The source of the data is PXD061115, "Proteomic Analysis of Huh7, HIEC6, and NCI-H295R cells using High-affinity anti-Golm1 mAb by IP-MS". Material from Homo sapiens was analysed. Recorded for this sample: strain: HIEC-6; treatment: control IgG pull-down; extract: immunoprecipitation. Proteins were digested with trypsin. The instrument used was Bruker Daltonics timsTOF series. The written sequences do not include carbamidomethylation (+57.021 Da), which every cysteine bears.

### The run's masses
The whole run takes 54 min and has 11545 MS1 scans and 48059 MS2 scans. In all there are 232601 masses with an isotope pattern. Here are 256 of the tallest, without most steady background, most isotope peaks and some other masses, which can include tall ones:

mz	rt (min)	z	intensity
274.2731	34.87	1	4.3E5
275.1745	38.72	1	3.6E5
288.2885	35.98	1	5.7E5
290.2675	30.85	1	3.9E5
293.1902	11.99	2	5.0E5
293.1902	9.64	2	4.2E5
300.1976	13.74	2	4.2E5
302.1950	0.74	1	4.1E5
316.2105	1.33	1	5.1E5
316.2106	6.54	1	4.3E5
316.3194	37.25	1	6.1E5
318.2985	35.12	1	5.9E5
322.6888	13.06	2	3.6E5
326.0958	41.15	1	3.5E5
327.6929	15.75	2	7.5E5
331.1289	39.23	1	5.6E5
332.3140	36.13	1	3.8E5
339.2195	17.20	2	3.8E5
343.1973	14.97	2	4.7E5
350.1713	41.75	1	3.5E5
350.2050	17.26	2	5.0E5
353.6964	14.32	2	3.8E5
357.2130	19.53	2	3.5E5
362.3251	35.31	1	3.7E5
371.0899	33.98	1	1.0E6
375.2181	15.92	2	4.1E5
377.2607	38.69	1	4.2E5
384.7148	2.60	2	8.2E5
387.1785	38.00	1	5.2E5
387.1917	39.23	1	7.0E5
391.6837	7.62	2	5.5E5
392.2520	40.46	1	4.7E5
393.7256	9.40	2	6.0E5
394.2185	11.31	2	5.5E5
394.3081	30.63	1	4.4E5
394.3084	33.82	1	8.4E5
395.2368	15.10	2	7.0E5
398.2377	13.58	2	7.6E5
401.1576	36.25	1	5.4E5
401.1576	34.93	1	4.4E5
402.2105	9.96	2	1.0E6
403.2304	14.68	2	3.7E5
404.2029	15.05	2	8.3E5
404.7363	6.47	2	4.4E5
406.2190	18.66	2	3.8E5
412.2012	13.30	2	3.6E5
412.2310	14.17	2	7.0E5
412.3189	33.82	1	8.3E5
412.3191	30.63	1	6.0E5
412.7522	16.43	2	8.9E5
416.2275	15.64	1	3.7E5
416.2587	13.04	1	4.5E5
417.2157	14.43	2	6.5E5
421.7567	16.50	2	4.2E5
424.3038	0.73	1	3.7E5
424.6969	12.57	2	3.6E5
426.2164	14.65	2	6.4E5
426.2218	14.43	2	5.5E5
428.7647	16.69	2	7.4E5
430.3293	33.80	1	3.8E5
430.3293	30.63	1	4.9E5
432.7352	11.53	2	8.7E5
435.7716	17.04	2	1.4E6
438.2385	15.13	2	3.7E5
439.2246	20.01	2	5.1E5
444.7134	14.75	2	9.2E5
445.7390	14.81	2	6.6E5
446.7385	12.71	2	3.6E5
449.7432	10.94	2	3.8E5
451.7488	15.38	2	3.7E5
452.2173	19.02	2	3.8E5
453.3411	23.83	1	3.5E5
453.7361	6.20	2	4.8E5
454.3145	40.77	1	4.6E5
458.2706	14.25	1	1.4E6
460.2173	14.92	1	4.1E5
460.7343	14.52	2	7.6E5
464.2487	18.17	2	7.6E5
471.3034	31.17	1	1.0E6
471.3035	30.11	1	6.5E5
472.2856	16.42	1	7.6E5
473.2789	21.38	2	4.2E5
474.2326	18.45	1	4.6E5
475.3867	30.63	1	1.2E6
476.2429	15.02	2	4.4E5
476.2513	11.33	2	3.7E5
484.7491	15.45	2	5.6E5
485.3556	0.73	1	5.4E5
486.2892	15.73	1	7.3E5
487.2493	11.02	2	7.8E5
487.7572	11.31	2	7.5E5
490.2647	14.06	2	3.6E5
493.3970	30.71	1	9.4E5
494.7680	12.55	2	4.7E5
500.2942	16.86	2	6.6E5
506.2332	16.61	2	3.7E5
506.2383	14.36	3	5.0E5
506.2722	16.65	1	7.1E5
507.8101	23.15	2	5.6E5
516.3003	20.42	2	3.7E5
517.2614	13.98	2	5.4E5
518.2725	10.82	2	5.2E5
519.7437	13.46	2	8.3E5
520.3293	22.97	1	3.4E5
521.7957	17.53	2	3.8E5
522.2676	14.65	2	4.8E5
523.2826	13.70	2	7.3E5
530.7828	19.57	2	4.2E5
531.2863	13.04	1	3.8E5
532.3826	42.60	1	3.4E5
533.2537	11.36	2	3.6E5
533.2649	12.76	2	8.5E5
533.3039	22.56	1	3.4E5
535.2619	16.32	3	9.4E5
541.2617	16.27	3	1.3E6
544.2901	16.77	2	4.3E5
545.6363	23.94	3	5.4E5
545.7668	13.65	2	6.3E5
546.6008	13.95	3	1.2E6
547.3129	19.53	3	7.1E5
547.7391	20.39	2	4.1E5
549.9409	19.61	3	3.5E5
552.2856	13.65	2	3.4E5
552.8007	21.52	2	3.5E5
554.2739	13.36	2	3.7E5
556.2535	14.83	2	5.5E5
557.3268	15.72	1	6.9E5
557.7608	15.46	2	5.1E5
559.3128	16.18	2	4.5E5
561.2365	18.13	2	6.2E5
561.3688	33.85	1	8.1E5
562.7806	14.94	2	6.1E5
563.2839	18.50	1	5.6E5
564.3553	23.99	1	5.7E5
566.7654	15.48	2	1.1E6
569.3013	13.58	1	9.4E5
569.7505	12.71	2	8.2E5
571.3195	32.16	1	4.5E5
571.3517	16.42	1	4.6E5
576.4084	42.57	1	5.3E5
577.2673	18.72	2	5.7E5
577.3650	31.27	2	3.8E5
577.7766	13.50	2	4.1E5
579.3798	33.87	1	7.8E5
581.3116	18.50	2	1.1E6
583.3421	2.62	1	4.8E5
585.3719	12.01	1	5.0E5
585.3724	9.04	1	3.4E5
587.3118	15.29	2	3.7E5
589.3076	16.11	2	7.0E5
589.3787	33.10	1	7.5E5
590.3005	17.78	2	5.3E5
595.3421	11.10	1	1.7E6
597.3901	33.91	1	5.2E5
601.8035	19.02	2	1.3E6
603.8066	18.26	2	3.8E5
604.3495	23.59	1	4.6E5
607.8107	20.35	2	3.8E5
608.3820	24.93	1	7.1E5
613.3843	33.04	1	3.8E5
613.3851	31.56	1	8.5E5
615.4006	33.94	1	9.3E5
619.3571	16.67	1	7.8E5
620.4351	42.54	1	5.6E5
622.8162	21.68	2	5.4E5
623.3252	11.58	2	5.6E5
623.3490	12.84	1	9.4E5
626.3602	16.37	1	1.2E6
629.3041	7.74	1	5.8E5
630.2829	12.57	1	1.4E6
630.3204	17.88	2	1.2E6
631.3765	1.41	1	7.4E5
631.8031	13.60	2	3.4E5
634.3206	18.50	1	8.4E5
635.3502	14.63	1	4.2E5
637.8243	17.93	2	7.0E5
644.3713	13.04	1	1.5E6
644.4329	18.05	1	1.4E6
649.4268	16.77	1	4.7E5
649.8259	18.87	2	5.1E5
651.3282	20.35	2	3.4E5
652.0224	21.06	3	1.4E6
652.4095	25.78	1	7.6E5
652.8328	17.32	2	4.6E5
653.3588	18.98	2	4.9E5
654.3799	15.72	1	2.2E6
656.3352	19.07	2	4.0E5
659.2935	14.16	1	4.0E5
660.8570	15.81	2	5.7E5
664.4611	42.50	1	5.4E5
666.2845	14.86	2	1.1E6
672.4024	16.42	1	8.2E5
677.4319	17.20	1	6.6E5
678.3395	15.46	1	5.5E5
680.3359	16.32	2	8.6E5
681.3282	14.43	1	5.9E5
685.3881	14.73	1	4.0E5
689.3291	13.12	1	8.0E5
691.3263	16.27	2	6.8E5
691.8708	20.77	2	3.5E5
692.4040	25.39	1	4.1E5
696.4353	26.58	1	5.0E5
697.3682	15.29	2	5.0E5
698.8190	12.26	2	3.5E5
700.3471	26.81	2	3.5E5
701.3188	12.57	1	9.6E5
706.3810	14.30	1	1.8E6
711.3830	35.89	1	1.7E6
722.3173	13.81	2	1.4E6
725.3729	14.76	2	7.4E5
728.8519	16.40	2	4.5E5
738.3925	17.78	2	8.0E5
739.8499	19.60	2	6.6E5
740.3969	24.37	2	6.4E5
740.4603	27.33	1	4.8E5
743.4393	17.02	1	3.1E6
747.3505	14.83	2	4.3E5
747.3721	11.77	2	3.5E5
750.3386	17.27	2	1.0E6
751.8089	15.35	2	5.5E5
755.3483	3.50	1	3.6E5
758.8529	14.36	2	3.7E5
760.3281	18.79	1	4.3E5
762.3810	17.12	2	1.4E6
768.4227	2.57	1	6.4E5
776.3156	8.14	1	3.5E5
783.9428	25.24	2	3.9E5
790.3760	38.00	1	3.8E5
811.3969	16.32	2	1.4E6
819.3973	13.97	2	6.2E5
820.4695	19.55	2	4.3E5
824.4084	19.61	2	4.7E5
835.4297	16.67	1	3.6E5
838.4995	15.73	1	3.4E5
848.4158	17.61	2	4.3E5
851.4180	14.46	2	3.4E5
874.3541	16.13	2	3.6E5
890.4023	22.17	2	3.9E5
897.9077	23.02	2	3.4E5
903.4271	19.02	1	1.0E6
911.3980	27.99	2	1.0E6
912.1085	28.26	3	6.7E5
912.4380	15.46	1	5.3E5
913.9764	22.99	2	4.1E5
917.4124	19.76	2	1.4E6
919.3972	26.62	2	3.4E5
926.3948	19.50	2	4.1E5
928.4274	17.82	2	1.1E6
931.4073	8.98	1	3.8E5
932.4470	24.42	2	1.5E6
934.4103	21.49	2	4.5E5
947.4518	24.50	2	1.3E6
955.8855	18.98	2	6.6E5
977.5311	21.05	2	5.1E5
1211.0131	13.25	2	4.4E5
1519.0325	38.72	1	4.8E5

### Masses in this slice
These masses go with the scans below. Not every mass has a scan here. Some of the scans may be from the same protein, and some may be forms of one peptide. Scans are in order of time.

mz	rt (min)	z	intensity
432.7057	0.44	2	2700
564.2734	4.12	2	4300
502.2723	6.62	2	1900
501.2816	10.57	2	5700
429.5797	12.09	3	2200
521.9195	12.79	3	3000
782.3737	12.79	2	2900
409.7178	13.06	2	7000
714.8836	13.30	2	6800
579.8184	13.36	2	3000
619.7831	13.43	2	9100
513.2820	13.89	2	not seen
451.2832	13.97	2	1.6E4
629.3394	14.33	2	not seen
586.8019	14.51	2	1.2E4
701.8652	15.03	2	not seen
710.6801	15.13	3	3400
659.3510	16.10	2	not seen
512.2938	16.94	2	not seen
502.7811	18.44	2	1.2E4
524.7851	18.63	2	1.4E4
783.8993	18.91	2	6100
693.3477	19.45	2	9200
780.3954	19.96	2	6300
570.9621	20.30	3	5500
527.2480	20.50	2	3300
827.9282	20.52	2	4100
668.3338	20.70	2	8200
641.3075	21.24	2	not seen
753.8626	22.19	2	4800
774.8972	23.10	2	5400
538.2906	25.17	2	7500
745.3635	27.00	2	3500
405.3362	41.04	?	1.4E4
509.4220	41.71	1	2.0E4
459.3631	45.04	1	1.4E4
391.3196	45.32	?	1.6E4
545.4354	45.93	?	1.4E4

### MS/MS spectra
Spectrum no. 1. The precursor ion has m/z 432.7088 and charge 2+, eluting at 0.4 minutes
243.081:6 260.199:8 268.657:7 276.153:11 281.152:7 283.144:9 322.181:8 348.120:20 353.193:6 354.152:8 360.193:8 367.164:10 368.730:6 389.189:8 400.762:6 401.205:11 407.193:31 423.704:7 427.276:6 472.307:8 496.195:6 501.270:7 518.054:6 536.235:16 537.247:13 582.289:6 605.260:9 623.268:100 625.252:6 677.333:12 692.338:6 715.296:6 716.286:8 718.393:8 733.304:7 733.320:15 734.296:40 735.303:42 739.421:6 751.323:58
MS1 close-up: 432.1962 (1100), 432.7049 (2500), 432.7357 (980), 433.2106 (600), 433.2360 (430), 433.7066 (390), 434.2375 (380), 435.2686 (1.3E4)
Match: LQSEMEK - 99%
Protein: Pericentrin (PCNT, O95613)
Peak identities: y2 +EK (276.15), y3 +M (407.19), y4 +E (536.24), y5 +S (623.27), y6 +Q (751.32), y5-H2O (605.26), y6-H2O (733.32), y6-NH3 (734.30), y6-H2O++ (367.16), p-H2O++ (423.70), int SEM (348.12)

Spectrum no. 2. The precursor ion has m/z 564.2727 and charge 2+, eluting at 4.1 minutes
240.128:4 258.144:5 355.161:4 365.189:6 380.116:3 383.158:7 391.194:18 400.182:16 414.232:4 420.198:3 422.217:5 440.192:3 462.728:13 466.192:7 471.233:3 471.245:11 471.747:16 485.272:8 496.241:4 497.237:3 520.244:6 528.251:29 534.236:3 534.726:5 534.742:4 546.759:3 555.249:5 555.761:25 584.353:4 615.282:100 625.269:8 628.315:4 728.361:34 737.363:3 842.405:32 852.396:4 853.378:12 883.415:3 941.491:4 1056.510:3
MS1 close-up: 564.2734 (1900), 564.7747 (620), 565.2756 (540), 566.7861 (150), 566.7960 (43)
Match: ADVNLSHSER - 99%
Protein: Pericentrin (PCNT, O95613)
Peak identities: y3 +SER (391.19), y4 +H (528.25), y5 +S (615.28), y6 +L (728.36), y7 +N (842.41), y8 +V (941.49), y8++ (471.25), y9 +D (1056.51), b4 (400.18), b7 +LSH (737.36), y8-NH3++ (462.73), y9-NH3++ (520.24), b4-NH3 (383.16), b5-NH3 (496.24), a3 (258.14), p-NH3++ (555.76), int VNLS (414.23)

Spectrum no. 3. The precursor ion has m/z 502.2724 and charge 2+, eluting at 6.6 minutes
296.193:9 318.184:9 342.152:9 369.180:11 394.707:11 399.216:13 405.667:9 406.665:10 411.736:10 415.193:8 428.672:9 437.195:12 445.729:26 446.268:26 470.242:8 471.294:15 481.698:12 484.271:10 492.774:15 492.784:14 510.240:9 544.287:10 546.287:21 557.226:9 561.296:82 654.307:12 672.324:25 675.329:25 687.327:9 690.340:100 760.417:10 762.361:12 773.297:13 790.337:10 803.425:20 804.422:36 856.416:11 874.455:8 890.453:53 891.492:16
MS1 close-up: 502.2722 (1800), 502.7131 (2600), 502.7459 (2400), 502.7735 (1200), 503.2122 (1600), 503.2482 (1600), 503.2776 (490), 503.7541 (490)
Match: LSLEDGGKGK - 99%
Protein: Pericentrin (PCNT, O95613)
Peak identities: y5 (446.27), y6 +D (561.30), y7 +E (690.34), y8 +L (803.43), y9 +S (890.45), y9++ (445.73), b7 (672.32), b3-H2O (296.19), b7-H2O (654.31)

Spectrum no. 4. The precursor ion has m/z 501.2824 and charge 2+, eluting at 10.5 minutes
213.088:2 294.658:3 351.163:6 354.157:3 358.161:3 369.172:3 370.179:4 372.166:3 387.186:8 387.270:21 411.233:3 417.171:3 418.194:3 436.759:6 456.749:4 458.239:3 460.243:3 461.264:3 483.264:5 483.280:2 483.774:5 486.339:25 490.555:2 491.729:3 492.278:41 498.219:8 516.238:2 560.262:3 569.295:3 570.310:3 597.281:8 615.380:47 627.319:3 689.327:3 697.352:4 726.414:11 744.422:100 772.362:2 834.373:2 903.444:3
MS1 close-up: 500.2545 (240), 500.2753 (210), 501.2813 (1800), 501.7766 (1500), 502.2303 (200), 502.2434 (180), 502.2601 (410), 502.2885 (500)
Match: EKEEVVLR - 99%
Protein: Pericentrin (PCNT, O95613)
Peak identities: y3 +VLR (387.27), y4 +V (486.34), y5 +E (615.38), y6 +E (744.42), y7++ +K (436.76), b3 +EKE (387.19), y6-H2O (726.41), b3-H2O (369.17), b4-H2O (498.22), b5-H2O (597.28), p-H2O++ (492.28), int EEV (358.16)

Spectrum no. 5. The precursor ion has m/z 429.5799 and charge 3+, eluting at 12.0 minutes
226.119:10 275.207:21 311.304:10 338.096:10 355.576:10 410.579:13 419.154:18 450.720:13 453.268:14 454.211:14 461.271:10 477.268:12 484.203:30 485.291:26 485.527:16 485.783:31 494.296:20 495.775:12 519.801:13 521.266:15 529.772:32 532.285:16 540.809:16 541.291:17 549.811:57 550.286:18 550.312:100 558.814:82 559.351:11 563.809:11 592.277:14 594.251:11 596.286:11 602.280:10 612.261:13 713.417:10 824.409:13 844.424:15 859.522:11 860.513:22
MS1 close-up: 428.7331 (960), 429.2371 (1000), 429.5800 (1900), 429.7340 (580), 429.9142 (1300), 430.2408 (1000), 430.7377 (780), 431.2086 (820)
Match: GLEQDKEVLKK - 90%
Protein: Pericentrin (PCNT, O95613)
Peak identities: y2 +KK (275.21), y7 (859.52), y8++ +Q (494.30), y9++ +E (558.81), y8-H2O++ (485.29), y8-NH3++ (485.78), y9-H2O++ (549.81), y9-NH3++ (550.31)

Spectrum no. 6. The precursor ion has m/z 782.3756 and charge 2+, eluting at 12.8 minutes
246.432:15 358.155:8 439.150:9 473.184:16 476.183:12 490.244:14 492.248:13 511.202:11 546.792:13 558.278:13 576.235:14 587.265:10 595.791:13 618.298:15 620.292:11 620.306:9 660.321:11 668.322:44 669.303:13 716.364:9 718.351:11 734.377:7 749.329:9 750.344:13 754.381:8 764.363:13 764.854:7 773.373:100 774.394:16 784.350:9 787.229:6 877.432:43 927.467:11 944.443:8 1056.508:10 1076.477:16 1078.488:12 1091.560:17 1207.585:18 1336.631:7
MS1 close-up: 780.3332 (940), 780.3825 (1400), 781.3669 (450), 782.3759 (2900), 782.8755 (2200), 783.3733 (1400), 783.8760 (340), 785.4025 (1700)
Match: EVEDLTKEQSETR - 99%
Protein: Pericentrin (PCNT, O95613)
Peak identities: y4 (492.25), y5 +Q (620.31), y6 +E (749.33), y7 +K (877.43), y9 +LT (1091.56), y11++ +ED (668.32), b3 +EVE (358.16), b4 +D (473.18), b8 (944.44), b6-H2O (669.30), p-H2O++ (773.37)

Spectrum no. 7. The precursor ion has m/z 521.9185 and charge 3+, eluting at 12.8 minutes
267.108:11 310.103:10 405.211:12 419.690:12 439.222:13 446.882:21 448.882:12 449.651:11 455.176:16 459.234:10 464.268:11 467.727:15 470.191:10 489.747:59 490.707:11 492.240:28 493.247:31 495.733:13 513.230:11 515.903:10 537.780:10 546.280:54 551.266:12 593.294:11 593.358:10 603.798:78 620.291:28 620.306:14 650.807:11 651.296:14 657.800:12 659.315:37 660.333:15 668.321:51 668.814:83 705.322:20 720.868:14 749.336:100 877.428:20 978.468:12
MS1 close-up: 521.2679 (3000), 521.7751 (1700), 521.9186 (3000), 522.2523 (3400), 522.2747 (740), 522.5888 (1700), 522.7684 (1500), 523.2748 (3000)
Same neutral mass as scan 6, at another charge and at about the same time. Shared peaks include that scan's y4, y5, y6, y7 and y11++.
Match: EVEDLTKEQSETR - 99%
Protein: Pericentrin (PCNT, O95613)
Peak identities: y3 +ETR (405.21), y4 +S (492.24), y5 +Q (620.31), y6 +E (749.34), y7 +K (877.43), y7++ (439.22), y8 +T (978.47), y8++ (489.75), y9++ +L (546.28), y10++ +D (603.80), y11++ +E (668.32), y9-NH3++ (537.78), y11-H2O++ (659.32), b4-H2O (455.18)

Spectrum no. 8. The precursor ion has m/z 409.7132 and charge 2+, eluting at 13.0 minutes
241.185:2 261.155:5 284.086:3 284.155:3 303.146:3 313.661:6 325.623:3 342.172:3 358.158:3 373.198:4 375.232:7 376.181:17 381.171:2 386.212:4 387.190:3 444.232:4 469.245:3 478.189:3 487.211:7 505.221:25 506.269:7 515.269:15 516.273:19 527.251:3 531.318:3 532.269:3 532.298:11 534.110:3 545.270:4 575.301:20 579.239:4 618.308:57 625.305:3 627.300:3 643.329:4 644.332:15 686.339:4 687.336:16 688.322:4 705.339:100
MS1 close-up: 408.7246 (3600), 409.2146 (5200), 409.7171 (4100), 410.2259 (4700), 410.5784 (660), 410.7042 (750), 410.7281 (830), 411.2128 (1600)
Against scan 3, this peptide measures about 185.12 Da lighter. Moved by the same mass: that scan's y5 to 261.16 (y3 here), y6 to 376.18 (y4 here), y7 to 505.22 (y5 here), y8 to 618.31 (y6 here), y9 to 705.34 (y7 here).
Match: LSLEDGGK - 99%
Protein: Pericentrin (PCNT, O95613)
Peak identities: y3 +GGK (261.16), y4 +D (376.18), y5 +E (505.22), y6 +L (618.31), y7 +S (705.34), y5-H2O (487.21), int LED (358.16)

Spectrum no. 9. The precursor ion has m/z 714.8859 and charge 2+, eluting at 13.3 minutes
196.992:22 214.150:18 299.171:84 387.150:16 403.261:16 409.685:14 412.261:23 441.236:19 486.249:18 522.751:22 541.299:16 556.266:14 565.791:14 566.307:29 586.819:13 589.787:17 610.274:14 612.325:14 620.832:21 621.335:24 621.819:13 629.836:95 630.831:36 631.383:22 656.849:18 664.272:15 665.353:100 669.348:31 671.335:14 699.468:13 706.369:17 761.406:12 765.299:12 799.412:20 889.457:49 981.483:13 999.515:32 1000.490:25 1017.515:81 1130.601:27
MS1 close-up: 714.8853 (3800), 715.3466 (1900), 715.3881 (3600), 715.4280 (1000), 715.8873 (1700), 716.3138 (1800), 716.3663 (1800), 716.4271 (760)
Match: VAQLQEEVEKQK - 99%
Protein: Pericentrin (PCNT, O95613)
Peak identities: y3 +KQK (403.26), y5 +VE (631.38), y7 +EE (889.46), y8 +Q (1017.52), y9 +L (1130.60), y10++ +Q (629.84), y11++ +A (665.35), b3 +VAQ (299.17), b4 +L (412.26), b6 +QE (669.35), y8-H2O (999.52), y8-NH3 (1000.49), y10-H2O++ (620.83), y11-NH3++ (656.85), p-NH3++ (706.37), int QEE (387.15), y10-H2O++ 13C (621.34)

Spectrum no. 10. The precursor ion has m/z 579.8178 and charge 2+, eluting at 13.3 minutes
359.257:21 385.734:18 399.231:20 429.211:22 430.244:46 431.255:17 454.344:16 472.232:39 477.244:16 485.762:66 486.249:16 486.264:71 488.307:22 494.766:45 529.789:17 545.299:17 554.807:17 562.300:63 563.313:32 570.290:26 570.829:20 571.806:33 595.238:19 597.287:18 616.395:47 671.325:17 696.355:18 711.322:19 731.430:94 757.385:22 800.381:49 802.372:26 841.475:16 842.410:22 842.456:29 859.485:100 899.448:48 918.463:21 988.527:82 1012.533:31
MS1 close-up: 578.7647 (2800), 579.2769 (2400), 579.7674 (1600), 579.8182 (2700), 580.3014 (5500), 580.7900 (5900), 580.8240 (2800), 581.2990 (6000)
Relative to scan 5, the neutral mass is about 128.10 Da lighter. Moved by the same mass, divided by the ion's charge: that scan's y7 to 731.43 (y6 here), y8++ to 430.24 (y7++ here), y9++ to 494.77 (y8++ here).
Match: GLEQDKEVLK - 99%
Protein: Pericentrin (PCNT, O95613)
Peak identities: y4 (488.31), y5 +K (616.40), y6 +D (731.43), y7 +Q (859.49), y7++ (430.24), y8 +E (988.53), y8++ (494.77), b6 (671.33), b7 +E (800.38), b8 +V (899.45), b9 +L (1012.53), y7-H2O (841.48), y7-NH3 (842.46), y8-H2O++ (485.76), y8-NH3++ (486.25), y8-H2O++ 13C (486.26)

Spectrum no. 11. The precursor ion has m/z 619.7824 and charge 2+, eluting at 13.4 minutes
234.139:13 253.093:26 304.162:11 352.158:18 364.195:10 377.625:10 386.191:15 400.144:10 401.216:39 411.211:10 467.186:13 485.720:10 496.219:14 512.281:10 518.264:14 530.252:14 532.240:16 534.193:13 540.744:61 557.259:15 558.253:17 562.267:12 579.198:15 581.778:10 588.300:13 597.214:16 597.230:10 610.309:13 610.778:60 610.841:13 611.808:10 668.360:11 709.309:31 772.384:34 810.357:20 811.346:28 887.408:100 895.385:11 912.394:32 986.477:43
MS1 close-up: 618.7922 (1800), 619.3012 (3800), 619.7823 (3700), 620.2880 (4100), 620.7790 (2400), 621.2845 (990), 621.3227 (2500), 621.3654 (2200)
Match: DHVDELEPER - 99%
Protein: Pericentrin (PCNT, O95613)
Peak identities: y2 +ER (304.16), y3 +P (401.22), y4 +E (530.25), y6 +EL (772.38), y7 +D (887.41), y8 +V (986.48), y9++ +H (562.27), b2 +DH (253.09), b3 +V (352.16), b4 +D (467.19), b6 +EL (709.31), p-H2O++ (610.78)

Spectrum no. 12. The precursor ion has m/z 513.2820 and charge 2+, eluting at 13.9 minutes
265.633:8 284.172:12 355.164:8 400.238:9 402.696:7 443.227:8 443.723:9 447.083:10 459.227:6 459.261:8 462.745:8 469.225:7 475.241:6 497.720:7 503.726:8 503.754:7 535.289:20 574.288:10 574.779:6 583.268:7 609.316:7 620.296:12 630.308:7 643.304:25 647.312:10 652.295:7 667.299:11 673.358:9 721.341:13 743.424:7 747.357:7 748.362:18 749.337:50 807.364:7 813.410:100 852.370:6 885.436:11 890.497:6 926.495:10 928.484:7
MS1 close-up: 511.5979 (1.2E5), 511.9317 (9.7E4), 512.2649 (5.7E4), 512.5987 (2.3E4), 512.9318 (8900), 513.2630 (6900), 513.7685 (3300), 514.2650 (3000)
Match: VLGLETEHK - 98%
Protein: Pericentrin (PCNT, O95613)
Peak identities: y2 +HK (284.17), y5 +ETE (643.30), y7 +GL (813.41), y8 +L (926.50)

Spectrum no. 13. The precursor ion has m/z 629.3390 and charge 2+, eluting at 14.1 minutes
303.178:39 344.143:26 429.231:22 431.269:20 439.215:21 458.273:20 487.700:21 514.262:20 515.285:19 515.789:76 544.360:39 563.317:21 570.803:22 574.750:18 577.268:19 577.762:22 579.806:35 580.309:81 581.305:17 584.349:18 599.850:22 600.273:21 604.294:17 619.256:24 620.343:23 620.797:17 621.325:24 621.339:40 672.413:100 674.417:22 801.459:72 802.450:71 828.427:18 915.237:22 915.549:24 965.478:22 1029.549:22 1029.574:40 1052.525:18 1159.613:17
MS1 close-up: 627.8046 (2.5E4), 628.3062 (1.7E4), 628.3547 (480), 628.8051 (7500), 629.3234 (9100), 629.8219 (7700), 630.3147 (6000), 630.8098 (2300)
Match: VEDLEQLKQR - 99%
Protein: Pericentrin (PCNT, O95613)
Peak identities: y2 +QR (303.18), y3 +K (431.27), y4 +L (544.36), y5 +Q (672.41), y6 +E (801.46), y8 +DL (1029.57), y8++ (515.29), y9++ +E (579.81), b3 +VED (344.14), y9-H2O++ (570.80), b4-H2O (439.22), p-H2O++ (620.34)

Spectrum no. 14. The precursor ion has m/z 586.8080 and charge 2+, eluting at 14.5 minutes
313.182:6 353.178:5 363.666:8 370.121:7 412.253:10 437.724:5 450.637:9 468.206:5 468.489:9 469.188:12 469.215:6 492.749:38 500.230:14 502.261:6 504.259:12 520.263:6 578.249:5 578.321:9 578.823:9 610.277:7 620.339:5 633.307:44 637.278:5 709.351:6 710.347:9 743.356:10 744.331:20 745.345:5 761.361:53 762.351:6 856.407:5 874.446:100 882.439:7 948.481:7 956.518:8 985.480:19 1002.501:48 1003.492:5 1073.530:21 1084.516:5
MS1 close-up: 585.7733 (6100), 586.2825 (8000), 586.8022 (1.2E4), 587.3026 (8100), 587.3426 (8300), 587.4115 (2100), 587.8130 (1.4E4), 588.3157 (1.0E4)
Relative to scan 9, this peptide measures about 256.16 Da lighter. Shared peaks include that scan's b4. Moved by the same mass: scan 9's y7 to 633.31 (y5 here), y8 to 761.36 (y6 here), y9 to 874.45 (y7 here).
Match: VAQLQEEVEK - 99%
Protein: Pericentrin (PCNT, O95613)
Peak identities: y4 (504.26), y5 +E (633.31), y6 +Q (761.36), y7 +L (874.45), y7++ (437.72), y8 +Q (1002.50), y9 +A (1073.53), b4 (412.25), y6-H2O (743.36), y6-NH3 (744.33), y8-NH3 (985.48), y8-H2O++ (492.75), int AQL (313.18), int LQEE (500.23)

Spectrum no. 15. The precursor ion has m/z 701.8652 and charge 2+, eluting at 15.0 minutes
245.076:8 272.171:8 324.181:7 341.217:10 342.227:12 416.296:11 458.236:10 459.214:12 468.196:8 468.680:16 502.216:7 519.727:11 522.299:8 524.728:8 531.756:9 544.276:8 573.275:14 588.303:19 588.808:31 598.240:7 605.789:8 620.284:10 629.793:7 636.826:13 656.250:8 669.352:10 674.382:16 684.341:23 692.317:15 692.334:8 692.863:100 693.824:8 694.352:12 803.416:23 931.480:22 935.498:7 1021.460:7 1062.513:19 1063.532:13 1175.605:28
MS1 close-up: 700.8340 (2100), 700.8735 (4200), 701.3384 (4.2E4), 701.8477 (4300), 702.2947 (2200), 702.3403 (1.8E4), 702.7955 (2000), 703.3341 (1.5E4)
Match: QVLMQEEEIKR - 99%
Protein: Pericentrin (PCNT, O95613)
Peak identities: y3 +IKR (416.30), y5 +EE (674.38), y6 +E (803.42), y7 +Q (931.48), y8 +M (1062.51), y8++ (531.76), y9 +L (1175.61), y9++ (588.30), b3 +QVL (341.22), p-H2O++ (692.86)

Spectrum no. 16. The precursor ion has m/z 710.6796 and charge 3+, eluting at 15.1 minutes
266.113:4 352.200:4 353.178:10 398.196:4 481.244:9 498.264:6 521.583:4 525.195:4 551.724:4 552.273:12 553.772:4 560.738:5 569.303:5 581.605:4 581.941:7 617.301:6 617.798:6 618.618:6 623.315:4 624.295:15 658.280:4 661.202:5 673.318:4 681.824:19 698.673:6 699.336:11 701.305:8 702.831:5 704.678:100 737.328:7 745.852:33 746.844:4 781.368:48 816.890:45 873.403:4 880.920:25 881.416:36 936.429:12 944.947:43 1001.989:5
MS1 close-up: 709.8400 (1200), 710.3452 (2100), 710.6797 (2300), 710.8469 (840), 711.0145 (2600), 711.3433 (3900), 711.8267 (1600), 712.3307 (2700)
Match: QLQQAAQEQAALREECTR - 90%
Protein: Pericentrin (PCNT, O95613)
Peak identities: y10++ (617.30), y11++ +E (681.82), y12++ +Q (745.85), y13++ +A (781.37), y14++ +A (816.89), y15++ +Q (880.92), y16++ +Q (944.95), b4 (498.26), b5 +A (569.30), y16-NH3++ (936.43), b3-H2O (352.20), b3-NH3 (353.18), b4-NH3 (481.24), b5-NH3 (552.27), b6-NH3 (623.32), p-H2O+++ (704.68), y10++ 13C (617.80), y15++ 13C (881.42)

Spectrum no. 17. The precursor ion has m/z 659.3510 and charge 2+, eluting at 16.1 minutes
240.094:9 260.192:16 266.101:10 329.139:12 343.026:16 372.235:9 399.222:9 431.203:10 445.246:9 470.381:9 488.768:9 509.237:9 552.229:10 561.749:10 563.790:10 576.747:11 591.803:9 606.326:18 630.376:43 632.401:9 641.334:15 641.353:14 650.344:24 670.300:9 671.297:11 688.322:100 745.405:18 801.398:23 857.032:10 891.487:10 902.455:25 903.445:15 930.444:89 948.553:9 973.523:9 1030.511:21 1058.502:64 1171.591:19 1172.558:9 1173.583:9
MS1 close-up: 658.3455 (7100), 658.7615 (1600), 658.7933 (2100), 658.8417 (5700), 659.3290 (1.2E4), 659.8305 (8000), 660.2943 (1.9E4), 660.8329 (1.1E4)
Match: TSRVEDLEQLK - 99%
Protein: Pericentrin (PCNT, O95613)
Peak identities: y2 +LK (260.19), y5 +LEQ (630.38), y6 +D (745.41), y8 +VE (973.52), b6 (688.32), b7 +L (801.40), b8 +E (930.44), b9 +Q (1058.50), b10 +L (1171.59), b6-H2O (670.30), b6-NH3 (671.30), a8 (902.46), a9 (1030.51), p-H2O++ (650.34)

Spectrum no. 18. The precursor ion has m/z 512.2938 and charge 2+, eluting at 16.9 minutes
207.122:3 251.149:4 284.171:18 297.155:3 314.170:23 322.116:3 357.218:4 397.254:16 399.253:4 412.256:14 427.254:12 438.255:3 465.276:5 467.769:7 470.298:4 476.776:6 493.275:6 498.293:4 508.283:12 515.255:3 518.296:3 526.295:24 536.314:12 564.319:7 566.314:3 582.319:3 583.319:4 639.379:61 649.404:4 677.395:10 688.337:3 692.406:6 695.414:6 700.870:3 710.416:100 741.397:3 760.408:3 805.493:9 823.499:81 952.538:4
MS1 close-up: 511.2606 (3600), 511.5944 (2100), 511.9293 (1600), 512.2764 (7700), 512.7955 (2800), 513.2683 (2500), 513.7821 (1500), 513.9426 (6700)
Match: AELALELHK - 99%
Protein: Pericentrin (PCNT, O95613)
Peak identities: y2 +HK (284.17), y3 +L (397.25), y4 +E (526.30), y5 +L (639.38), y6 +A (710.42), y7 +L (823.50), y7++ (412.26), y8 +E (952.54), y8++ (476.78), b3 +AEL (314.17), b5 +AL (498.29), y4-H2O (508.28), y6-H2O (692.41), y7-H2O (805.49), y8-H2O++ (467.77), a5 (470.30), int LH (251.15), int ELAL (427.25), int LELH (493.28)

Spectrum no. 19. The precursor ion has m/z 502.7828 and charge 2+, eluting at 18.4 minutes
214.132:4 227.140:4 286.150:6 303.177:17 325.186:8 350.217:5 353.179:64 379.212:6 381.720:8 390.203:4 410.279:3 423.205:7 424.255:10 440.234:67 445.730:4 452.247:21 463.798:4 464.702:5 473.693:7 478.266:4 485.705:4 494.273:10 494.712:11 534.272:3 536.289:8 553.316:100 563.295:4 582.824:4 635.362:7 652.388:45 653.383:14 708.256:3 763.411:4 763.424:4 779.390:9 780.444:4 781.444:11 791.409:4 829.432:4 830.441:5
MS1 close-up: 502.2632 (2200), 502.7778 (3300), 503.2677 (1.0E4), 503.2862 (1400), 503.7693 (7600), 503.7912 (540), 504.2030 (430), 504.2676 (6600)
Match: [-17.0265]-QLQVLHQR - 99%
Protein: Pericentrin (PCNT, O95613)
Peak identities: y2 +QR (303.18), y3 +H (440.23), y4 +L (553.32), y5 +V (652.39), y6 +Q (780.44), b3 +[-17.0265]-QLQ (353.18), b4 +V (452.25), b7 +LHQ (830.44), y2-NH3 (286.15), y3-NH3 (423.21), y4-NH3 (536.29), y5-NH3 (635.36), y6-NH3 (763.42), a3 (325.19), a4 (424.26), p-NH3++ (494.27), int VLH (350.22)

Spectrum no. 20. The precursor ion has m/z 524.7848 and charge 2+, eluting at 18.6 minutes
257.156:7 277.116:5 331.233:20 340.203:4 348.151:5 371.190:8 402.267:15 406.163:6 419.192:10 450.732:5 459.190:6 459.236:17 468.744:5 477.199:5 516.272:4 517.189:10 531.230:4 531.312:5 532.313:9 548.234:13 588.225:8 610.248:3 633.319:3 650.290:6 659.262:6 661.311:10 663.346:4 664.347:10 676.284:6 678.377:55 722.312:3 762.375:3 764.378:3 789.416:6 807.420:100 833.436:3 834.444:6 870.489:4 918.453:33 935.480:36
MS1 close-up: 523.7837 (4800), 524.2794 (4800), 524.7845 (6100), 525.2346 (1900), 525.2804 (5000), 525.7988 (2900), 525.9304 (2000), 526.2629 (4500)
Match: IQEFEAALK - 50%; or LQEFEAAIK - 50%
Protein: Pericentrin (PCNT, O95613) (or a close relative)
Peak identities for the first candidate: y3 +ALK (331.23), y4 +A (402.27), y5 +E (531.31), y6 +F (678.38), y7 +E (807.42), y8 +Q (935.48), b3 +IQE (371.19), y5-H2O++ (257.16), y7-H2O (789.42), y8-NH3 (918.45), y8-H2O++ (459.24), p-NH3++ (516.27), int EF (277.12), int FEA (348.15), int FEAA (419.19)

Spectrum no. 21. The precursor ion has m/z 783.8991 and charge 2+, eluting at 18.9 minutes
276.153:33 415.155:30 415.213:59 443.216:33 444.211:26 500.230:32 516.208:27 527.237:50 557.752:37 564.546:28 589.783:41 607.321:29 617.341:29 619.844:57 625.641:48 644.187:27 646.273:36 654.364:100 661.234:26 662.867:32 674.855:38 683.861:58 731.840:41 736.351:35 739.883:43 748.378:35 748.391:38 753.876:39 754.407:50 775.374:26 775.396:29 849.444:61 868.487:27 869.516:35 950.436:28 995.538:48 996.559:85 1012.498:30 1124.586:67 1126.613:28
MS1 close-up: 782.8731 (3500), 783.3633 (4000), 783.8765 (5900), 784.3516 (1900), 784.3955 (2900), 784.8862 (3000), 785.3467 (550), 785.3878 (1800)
Match: AEEIEQLHEVIEK - 99%
Protein: Pericentrin (PCNT, O95613)
Peak identities: y2 +EK (276.15), y5 +EVI (617.34), y6 +H (754.41), y8 +QL (995.54), y9 +E (1124.59), y11++ +EI (683.86), y12++ +E (748.39), b4 (443.22), b8 (950.44), b10++ +EV (589.78), y11-H2O++ (674.86), y12-NH3++ (739.88), a4 (415.21), p-NH3++ (775.40), int EIEQ (500.23)

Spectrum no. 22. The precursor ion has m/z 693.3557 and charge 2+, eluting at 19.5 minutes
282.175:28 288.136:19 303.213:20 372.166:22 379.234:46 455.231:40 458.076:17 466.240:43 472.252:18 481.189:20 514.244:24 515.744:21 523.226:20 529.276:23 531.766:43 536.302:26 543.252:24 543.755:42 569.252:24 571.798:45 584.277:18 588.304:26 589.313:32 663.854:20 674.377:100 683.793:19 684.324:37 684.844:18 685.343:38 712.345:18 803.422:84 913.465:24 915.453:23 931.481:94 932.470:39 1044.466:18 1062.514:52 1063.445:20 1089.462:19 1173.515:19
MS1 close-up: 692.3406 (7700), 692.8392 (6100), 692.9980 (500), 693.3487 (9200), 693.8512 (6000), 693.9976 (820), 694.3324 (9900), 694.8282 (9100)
Against scan 15, this peptide measures about 17.02 Da lighter. Shared peaks include scan 15's y5, y6, y7, y8, y8++ and y9++.
Match: [-17.0265]-QVLMQEEEIKR - 99%
Protein: Pericentrin (PCNT, O95613)
Peak identities: y2 +KR (303.21), y5 +EEI (674.38), y6 +E (803.42), y7 +Q (931.48), y7++ (466.24), y8 +M (1062.51), y8++ (531.77), y9++ +L (588.30), b4 (455.23), b6 +QE (712.35), y7-H2O (913.47), p-NH3++ (684.84)

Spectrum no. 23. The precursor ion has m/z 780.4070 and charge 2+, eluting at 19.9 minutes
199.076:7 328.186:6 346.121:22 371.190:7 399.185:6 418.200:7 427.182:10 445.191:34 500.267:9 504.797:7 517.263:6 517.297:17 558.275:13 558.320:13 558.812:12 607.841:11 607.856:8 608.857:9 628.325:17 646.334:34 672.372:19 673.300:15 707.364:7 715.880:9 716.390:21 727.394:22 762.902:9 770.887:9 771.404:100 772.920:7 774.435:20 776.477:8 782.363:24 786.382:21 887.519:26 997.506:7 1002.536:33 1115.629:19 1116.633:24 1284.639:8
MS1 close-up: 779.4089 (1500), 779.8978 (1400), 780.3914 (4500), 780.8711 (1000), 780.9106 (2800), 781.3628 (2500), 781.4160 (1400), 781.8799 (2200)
Match: ESEVLDLKEQLEK - 99%
Protein: Pericentrin (PCNT, O95613)
Peak identities: y4 (517.30), y5 +E (646.33), y6 +K (774.44), y7 +L (887.52), y8 +D (1002.54), y9 +L (1115.63), y9++ (558.32), y10++ +V (607.86), y11++ +E (672.37), y12++ +S (715.88), b3 +ESE (346.12), b4 +V (445.19), b5 +L (558.28), b6 +D (673.30), b7 +L (786.38), b12++ (707.36), y4-NH3 (500.27), y5-H2O (628.33), b4-H2O (427.18), p-H2O++ (771.40), int VLD (328.19), int EQL (371.19), y9 13C (1116.63)

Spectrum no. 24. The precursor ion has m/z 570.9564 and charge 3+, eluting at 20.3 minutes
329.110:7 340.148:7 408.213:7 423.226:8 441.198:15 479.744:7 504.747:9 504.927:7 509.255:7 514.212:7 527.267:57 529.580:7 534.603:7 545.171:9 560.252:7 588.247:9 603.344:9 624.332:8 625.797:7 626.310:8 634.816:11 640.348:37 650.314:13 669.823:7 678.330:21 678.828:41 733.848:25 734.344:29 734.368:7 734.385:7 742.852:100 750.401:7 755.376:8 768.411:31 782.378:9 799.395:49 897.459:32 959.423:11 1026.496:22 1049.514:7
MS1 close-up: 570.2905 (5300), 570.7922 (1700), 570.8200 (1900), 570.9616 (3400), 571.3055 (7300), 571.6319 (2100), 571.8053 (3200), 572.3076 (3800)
Match: ILESELEEQLSQHR - 99%
Protein: Pericentrin (PCNT, O95613)
Peak identities: y4 (527.27), y5 +L (640.35), y6 +Q (768.41), y7 +E (897.46), y8 +E (1026.50), y10++ +EL (634.82), y11++ +S (678.33), y12++ +E (742.85), y13++ +L (799.40), y4-H2O (509.26), y6-H2O (750.40), y8-H2O++ (504.75), y11-NH3++ (669.82), y12-H2O++ (733.85), y12-NH3++ (734.34)

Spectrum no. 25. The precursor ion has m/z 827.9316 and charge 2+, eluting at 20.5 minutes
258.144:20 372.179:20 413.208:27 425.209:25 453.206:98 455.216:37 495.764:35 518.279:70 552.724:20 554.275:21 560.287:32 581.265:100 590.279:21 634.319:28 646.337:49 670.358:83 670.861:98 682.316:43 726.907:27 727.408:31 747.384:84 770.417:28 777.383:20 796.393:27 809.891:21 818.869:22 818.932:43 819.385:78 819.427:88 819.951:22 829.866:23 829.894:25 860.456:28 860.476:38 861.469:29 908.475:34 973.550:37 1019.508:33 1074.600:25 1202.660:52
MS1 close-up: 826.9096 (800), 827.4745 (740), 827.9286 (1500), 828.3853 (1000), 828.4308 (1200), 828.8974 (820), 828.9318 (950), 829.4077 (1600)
Match: DSLHQTILTQELEK - 99%
Protein: Pericentrin (PCNT, O95613)
Peak identities: y4 (518.28), y5 +Q (646.34), y6 +T (747.38), y7 +L (860.48), y8 +I (973.55), y9 +T (1074.60), y10 +Q (1202.66), y11++ +H (670.36), y12++ +L (726.91), y13++ +S (770.42), b4 (453.21), b5 +Q (581.27), b6 +T (682.32), b8 +IL (908.48), y2-H2O (258.14), b7-H2O (777.38), b10-H2O++ (560.29), a4 (425.21), p-H2O++ (818.93), p-NH3++ (819.43), y11++ 13C (670.86), y12++ 13C (727.41)

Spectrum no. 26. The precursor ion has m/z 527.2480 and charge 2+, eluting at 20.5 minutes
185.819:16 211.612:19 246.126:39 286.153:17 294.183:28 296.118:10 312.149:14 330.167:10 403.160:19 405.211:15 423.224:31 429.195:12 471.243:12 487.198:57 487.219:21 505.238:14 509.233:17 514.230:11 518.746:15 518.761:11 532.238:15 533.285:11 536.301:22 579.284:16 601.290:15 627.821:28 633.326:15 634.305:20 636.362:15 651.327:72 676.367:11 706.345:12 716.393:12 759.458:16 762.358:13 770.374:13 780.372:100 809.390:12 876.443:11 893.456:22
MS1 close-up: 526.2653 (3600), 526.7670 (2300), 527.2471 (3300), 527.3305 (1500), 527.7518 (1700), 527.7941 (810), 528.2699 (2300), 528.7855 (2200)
Match: CLEDLEFK - 99%
Protein: Pericentrin (PCNT, O95613)
Peak identities: y2 +FK (294.18), y3 +E (423.22), y4 +L (536.30), y5 +D (651.33), y6 +E (780.37), y7 +L (893.46), b3 +CLE (403.16), y3-H2O (405.21), y5-H2O (633.33), y5-NH3 (634.31), y6-H2O (762.36), y7-NH3 (876.44), a2 (246.13), p-NH3++ (518.75), int LEDL (471.24), int EDLE (487.20)

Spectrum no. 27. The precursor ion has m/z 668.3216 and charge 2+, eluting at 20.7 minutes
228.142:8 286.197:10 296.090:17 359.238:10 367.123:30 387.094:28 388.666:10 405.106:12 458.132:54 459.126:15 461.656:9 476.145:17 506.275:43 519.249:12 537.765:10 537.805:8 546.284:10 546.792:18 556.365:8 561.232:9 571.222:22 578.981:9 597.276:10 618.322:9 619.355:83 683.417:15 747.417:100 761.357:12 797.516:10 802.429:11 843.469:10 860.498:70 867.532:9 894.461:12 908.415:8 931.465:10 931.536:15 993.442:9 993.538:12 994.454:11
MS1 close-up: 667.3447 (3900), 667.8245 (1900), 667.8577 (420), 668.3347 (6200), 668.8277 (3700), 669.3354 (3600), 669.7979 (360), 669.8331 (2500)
Match: EDCALQLM[+15.9949]LAR - 99%
Protein: Pericentrin (PCNT, O95613)
Peak identities: y3 +LAR (359.24), y4 +M[+15.9949] (506.28), y5 +L (619.36), y6 +Q (747.42), y7 +L (860.50), y8 +A (931.54), y9++ +C (546.28), b3 +EDC (405.11), b4 +A (476.15), y6-CH4SO (683.42), y7-NH3 (843.47), y8-CH4SO (867.53), y9-NH3++ (537.77), b3-H2O (387.09), b4-H2O (458.13), b5-H2O (571.22)

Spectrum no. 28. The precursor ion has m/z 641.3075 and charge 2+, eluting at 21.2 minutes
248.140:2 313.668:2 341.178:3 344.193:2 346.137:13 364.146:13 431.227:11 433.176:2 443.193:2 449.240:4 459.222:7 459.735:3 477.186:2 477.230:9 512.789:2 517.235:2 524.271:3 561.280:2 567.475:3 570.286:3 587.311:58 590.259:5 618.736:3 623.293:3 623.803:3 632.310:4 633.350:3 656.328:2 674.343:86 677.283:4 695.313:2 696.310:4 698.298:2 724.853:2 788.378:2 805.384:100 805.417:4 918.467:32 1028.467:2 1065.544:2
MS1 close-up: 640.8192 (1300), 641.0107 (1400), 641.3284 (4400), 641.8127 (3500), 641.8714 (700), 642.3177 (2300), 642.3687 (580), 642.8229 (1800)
Match: ESFLMSPESVR - 99%
Protein: Pericentrin (PCNT, O95613)
Peak identities: y5 (587.31), y6 +S (674.34), y7 +M (805.38), y8 +L (918.47), y8++ (459.74), y9 +F (1065.54), b3 +ESF (364.15), b4 +L (477.23), b6 +MS (695.31), y3-NH3 (344.19), y5-NH3 (570.29), y6-H2O (656.33), y9-H2O++ (524.27), b3-H2O (346.14), b4-H2O (459.22), b5-H2O (590.26), b6-H2O (677.28), a4 (449.24), p-H2O++ (632.31)

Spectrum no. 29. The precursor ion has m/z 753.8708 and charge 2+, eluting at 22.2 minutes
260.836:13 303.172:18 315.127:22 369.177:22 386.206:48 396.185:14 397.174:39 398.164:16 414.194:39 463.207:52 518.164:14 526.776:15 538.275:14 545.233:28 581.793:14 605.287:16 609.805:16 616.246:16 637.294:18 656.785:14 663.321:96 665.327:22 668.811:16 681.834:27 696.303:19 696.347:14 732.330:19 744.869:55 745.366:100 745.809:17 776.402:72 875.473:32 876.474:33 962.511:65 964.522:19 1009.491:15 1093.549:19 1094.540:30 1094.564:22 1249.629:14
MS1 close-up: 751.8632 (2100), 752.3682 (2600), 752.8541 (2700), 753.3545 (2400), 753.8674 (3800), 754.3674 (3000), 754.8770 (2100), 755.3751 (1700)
Match: QEGVMSVLTVCQR - 99%
Protein: Pericentrin (PCNT, O95613)
Peak identities: y2 +QR (303.17), y3 +C (463.21), y5 +TV (663.32), y6 +L (776.40), y7 +V (875.47), y8 +S (962.51), y9 +M (1093.55), y11 +GV (1249.63), b3 +QEG (315.13), b4 +V (414.19), b5 +M (545.23), y9-H2O++ (538.28), b4-H2O (396.19), b4-NH3 (397.17), p-H2O++ (744.87), p-NH3++ (745.37), y7 13C (876.47)

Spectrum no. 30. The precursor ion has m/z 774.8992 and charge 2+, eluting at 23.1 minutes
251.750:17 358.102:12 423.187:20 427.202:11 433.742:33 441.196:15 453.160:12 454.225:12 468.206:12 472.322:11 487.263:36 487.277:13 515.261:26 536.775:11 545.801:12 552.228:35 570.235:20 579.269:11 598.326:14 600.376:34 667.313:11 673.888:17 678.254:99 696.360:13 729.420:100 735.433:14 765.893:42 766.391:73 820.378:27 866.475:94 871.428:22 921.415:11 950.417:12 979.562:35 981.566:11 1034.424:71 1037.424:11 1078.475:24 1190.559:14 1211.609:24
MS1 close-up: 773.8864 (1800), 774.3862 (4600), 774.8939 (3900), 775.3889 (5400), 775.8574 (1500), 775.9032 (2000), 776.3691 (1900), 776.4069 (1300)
Match: [-17.0265]-QELSELHEQLLAR - 99%
Protein: Pericentrin (PCNT, O95613)
Peak identities: y4 (472.32), y5 +Q (600.38), y6 +E (729.42), y7 +H (866.48), y7++ (433.74), y8 +L (979.56), y10++ +SE (598.33), b4 (441.20), b5 +E (570.24), b7 +LH (820.38), b10 +EQL (1190.56), y9-H2O++ (545.80), b4-H2O (423.19), b5-H2O (552.23), p-H2O++ (765.89), p-NH3++ (766.39)

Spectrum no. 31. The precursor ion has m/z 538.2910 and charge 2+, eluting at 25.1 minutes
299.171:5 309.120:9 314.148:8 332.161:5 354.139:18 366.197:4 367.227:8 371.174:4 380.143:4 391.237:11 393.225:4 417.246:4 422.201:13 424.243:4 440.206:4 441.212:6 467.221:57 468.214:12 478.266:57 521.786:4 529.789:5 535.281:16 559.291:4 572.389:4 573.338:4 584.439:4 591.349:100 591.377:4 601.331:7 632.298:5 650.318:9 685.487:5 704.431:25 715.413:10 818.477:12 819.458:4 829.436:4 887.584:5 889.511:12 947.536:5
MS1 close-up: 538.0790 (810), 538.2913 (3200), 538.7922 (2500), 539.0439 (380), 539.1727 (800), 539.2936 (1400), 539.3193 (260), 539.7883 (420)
Match: EGANLLSMLK - 99%
Protein: Pericentrin (PCNT, O95613)
Peak identities: y3 +MLK (391.24), y4 +S (478.27), y5 +L (591.35), y6 +L (704.43), y7 +N (818.48), y8 +A (889.51), y5-H2O (573.34), b4-H2O (354.14), b5-H2O (467.22), int ANL (299.17), int LSM (332.16)

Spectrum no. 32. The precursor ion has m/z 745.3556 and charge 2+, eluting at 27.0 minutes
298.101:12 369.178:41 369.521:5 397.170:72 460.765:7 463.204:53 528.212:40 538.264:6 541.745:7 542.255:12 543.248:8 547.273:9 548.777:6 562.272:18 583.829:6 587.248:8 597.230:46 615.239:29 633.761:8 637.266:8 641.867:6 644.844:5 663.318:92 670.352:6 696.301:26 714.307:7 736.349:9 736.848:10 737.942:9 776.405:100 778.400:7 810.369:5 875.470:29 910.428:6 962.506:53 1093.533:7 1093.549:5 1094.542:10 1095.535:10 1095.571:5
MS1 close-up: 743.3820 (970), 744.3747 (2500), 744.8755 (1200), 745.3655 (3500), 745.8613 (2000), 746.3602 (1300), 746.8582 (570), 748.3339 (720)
Compared with scan 29, the neutral mass is about 17.03 Da lighter. The peaks in common include scan 29's y3, y5, y6, y7, y8 and y9. Moved by the same mass: scan 29's b3 to 298.10, b4 to 397.17, b5 to 528.21.
Match: [-17.0265]-QEGVMSVLTVCQR - 99%
Protein: Pericentrin (PCNT, O95613)
Peak identities: y3 +CQR (463.20), y4 +V (562.27), y5 +T (663.32), y6 +L (776.41), y7 +V (875.47), y8 +S (962.51), y9 +M (1093.55), y9++ (547.27), b3 +[-17.0265]-QEG (298.10), b4 +V (397.17), b5 +M (528.21), b6 +S (615.24), b7 +V (714.31), y9-H2O++ (538.26), b6-H2O (597.23), b7-H2O (696.30), b8-NH3 (810.37), b9-H2O (910.43), a6 (587.25), p-H2O++ (736.35), p-NH3++ (736.85)

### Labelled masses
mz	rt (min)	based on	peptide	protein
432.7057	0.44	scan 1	LQSEMEK	PCNT
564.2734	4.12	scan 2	ADVNLSHSER	PCNT
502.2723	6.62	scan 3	LSLEDGGKGK	PCNT
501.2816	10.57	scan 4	EKEEVVLR	PCNT
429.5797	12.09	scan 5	GLEQDKEVLKK	PCNT
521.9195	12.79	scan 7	EVEDLTKEQSETR	PCNT
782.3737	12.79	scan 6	EVEDLTKEQSETR	PCNT
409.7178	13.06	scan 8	LSLEDGGK	PCNT
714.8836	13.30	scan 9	VAQLQEEVEKQK	PCNT
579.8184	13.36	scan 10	GLEQDKEVLK	PCNT
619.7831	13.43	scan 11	DHVDELEPER	PCNT
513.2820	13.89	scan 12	VLGLETEHK	PCNT
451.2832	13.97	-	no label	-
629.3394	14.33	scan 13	VEDLEQLKQR	PCNT
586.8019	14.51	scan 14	VAQLQEEVEK	PCNT
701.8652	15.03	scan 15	QVLMQEEEIKR	PCNT
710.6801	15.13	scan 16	QLQQAAQEQAALREECTR	PCNT
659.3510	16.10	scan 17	TSRVEDLEQLK	PCNT
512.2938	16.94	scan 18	AELALELHK	PCNT
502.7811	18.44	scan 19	[-17.0265]-QLQVLHQR	PCNT
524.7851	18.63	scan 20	IQEFEAALK (I or L uncertain)	PCNT (or a close relative)
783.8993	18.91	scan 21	AEEIEQLHEVIEK	PCNT
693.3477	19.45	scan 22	[-17.0265]-QVLMQEEEIKR	PCNT
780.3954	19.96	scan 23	ESEVLDLKEQLEK	PCNT
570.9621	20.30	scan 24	ILESELEEQLSQHR	PCNT
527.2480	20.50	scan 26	CLEDLEFK	PCNT
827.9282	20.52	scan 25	DSLHQTILTQELEK	PCNT
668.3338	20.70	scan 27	EDCALQLM[+15.9949]LAR	PCNT
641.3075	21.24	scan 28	ESFLMSPESVR	PCNT
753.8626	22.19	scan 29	QEGVMSVLTVCQR	PCNT
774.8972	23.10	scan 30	[-17.0265]-QELSELHEQLLAR	PCNT
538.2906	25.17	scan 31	EGANLLSMLK	PCNT
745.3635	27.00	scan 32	[-17.0265]-QEGVMSVLTVCQR	PCNT
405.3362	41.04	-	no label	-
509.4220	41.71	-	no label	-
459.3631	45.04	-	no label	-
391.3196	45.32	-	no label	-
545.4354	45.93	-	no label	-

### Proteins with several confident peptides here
- Scans 1, 2, 3, 4, 5, 6, 7, 8, 9, 10, 11, 12, 13, 14, 15, 16, 17, 18, 19, 20, 21, 22, 23, 24, 25, 26, 27, 28, 29, 30, 31 and 32: 29 peptides of Pericentrin (PCNT, O95613). These scans cover residues 313-320, 332-338, 430-437, 482-507, 576-585, 670-678, 858-868, 1005-1018, 1136-1155, 1240-1250, 1324-1332, 1371-1388, 1410-1422, 1438-1451, 1556-1566, 1578-1589, 1594-1604, 1652-1664, 1736-1748, 1856-1864, 1932-1939, 2016-2028 and 2043-2052 of its 3336 residues. 1 of the peptides could also come from a close relative.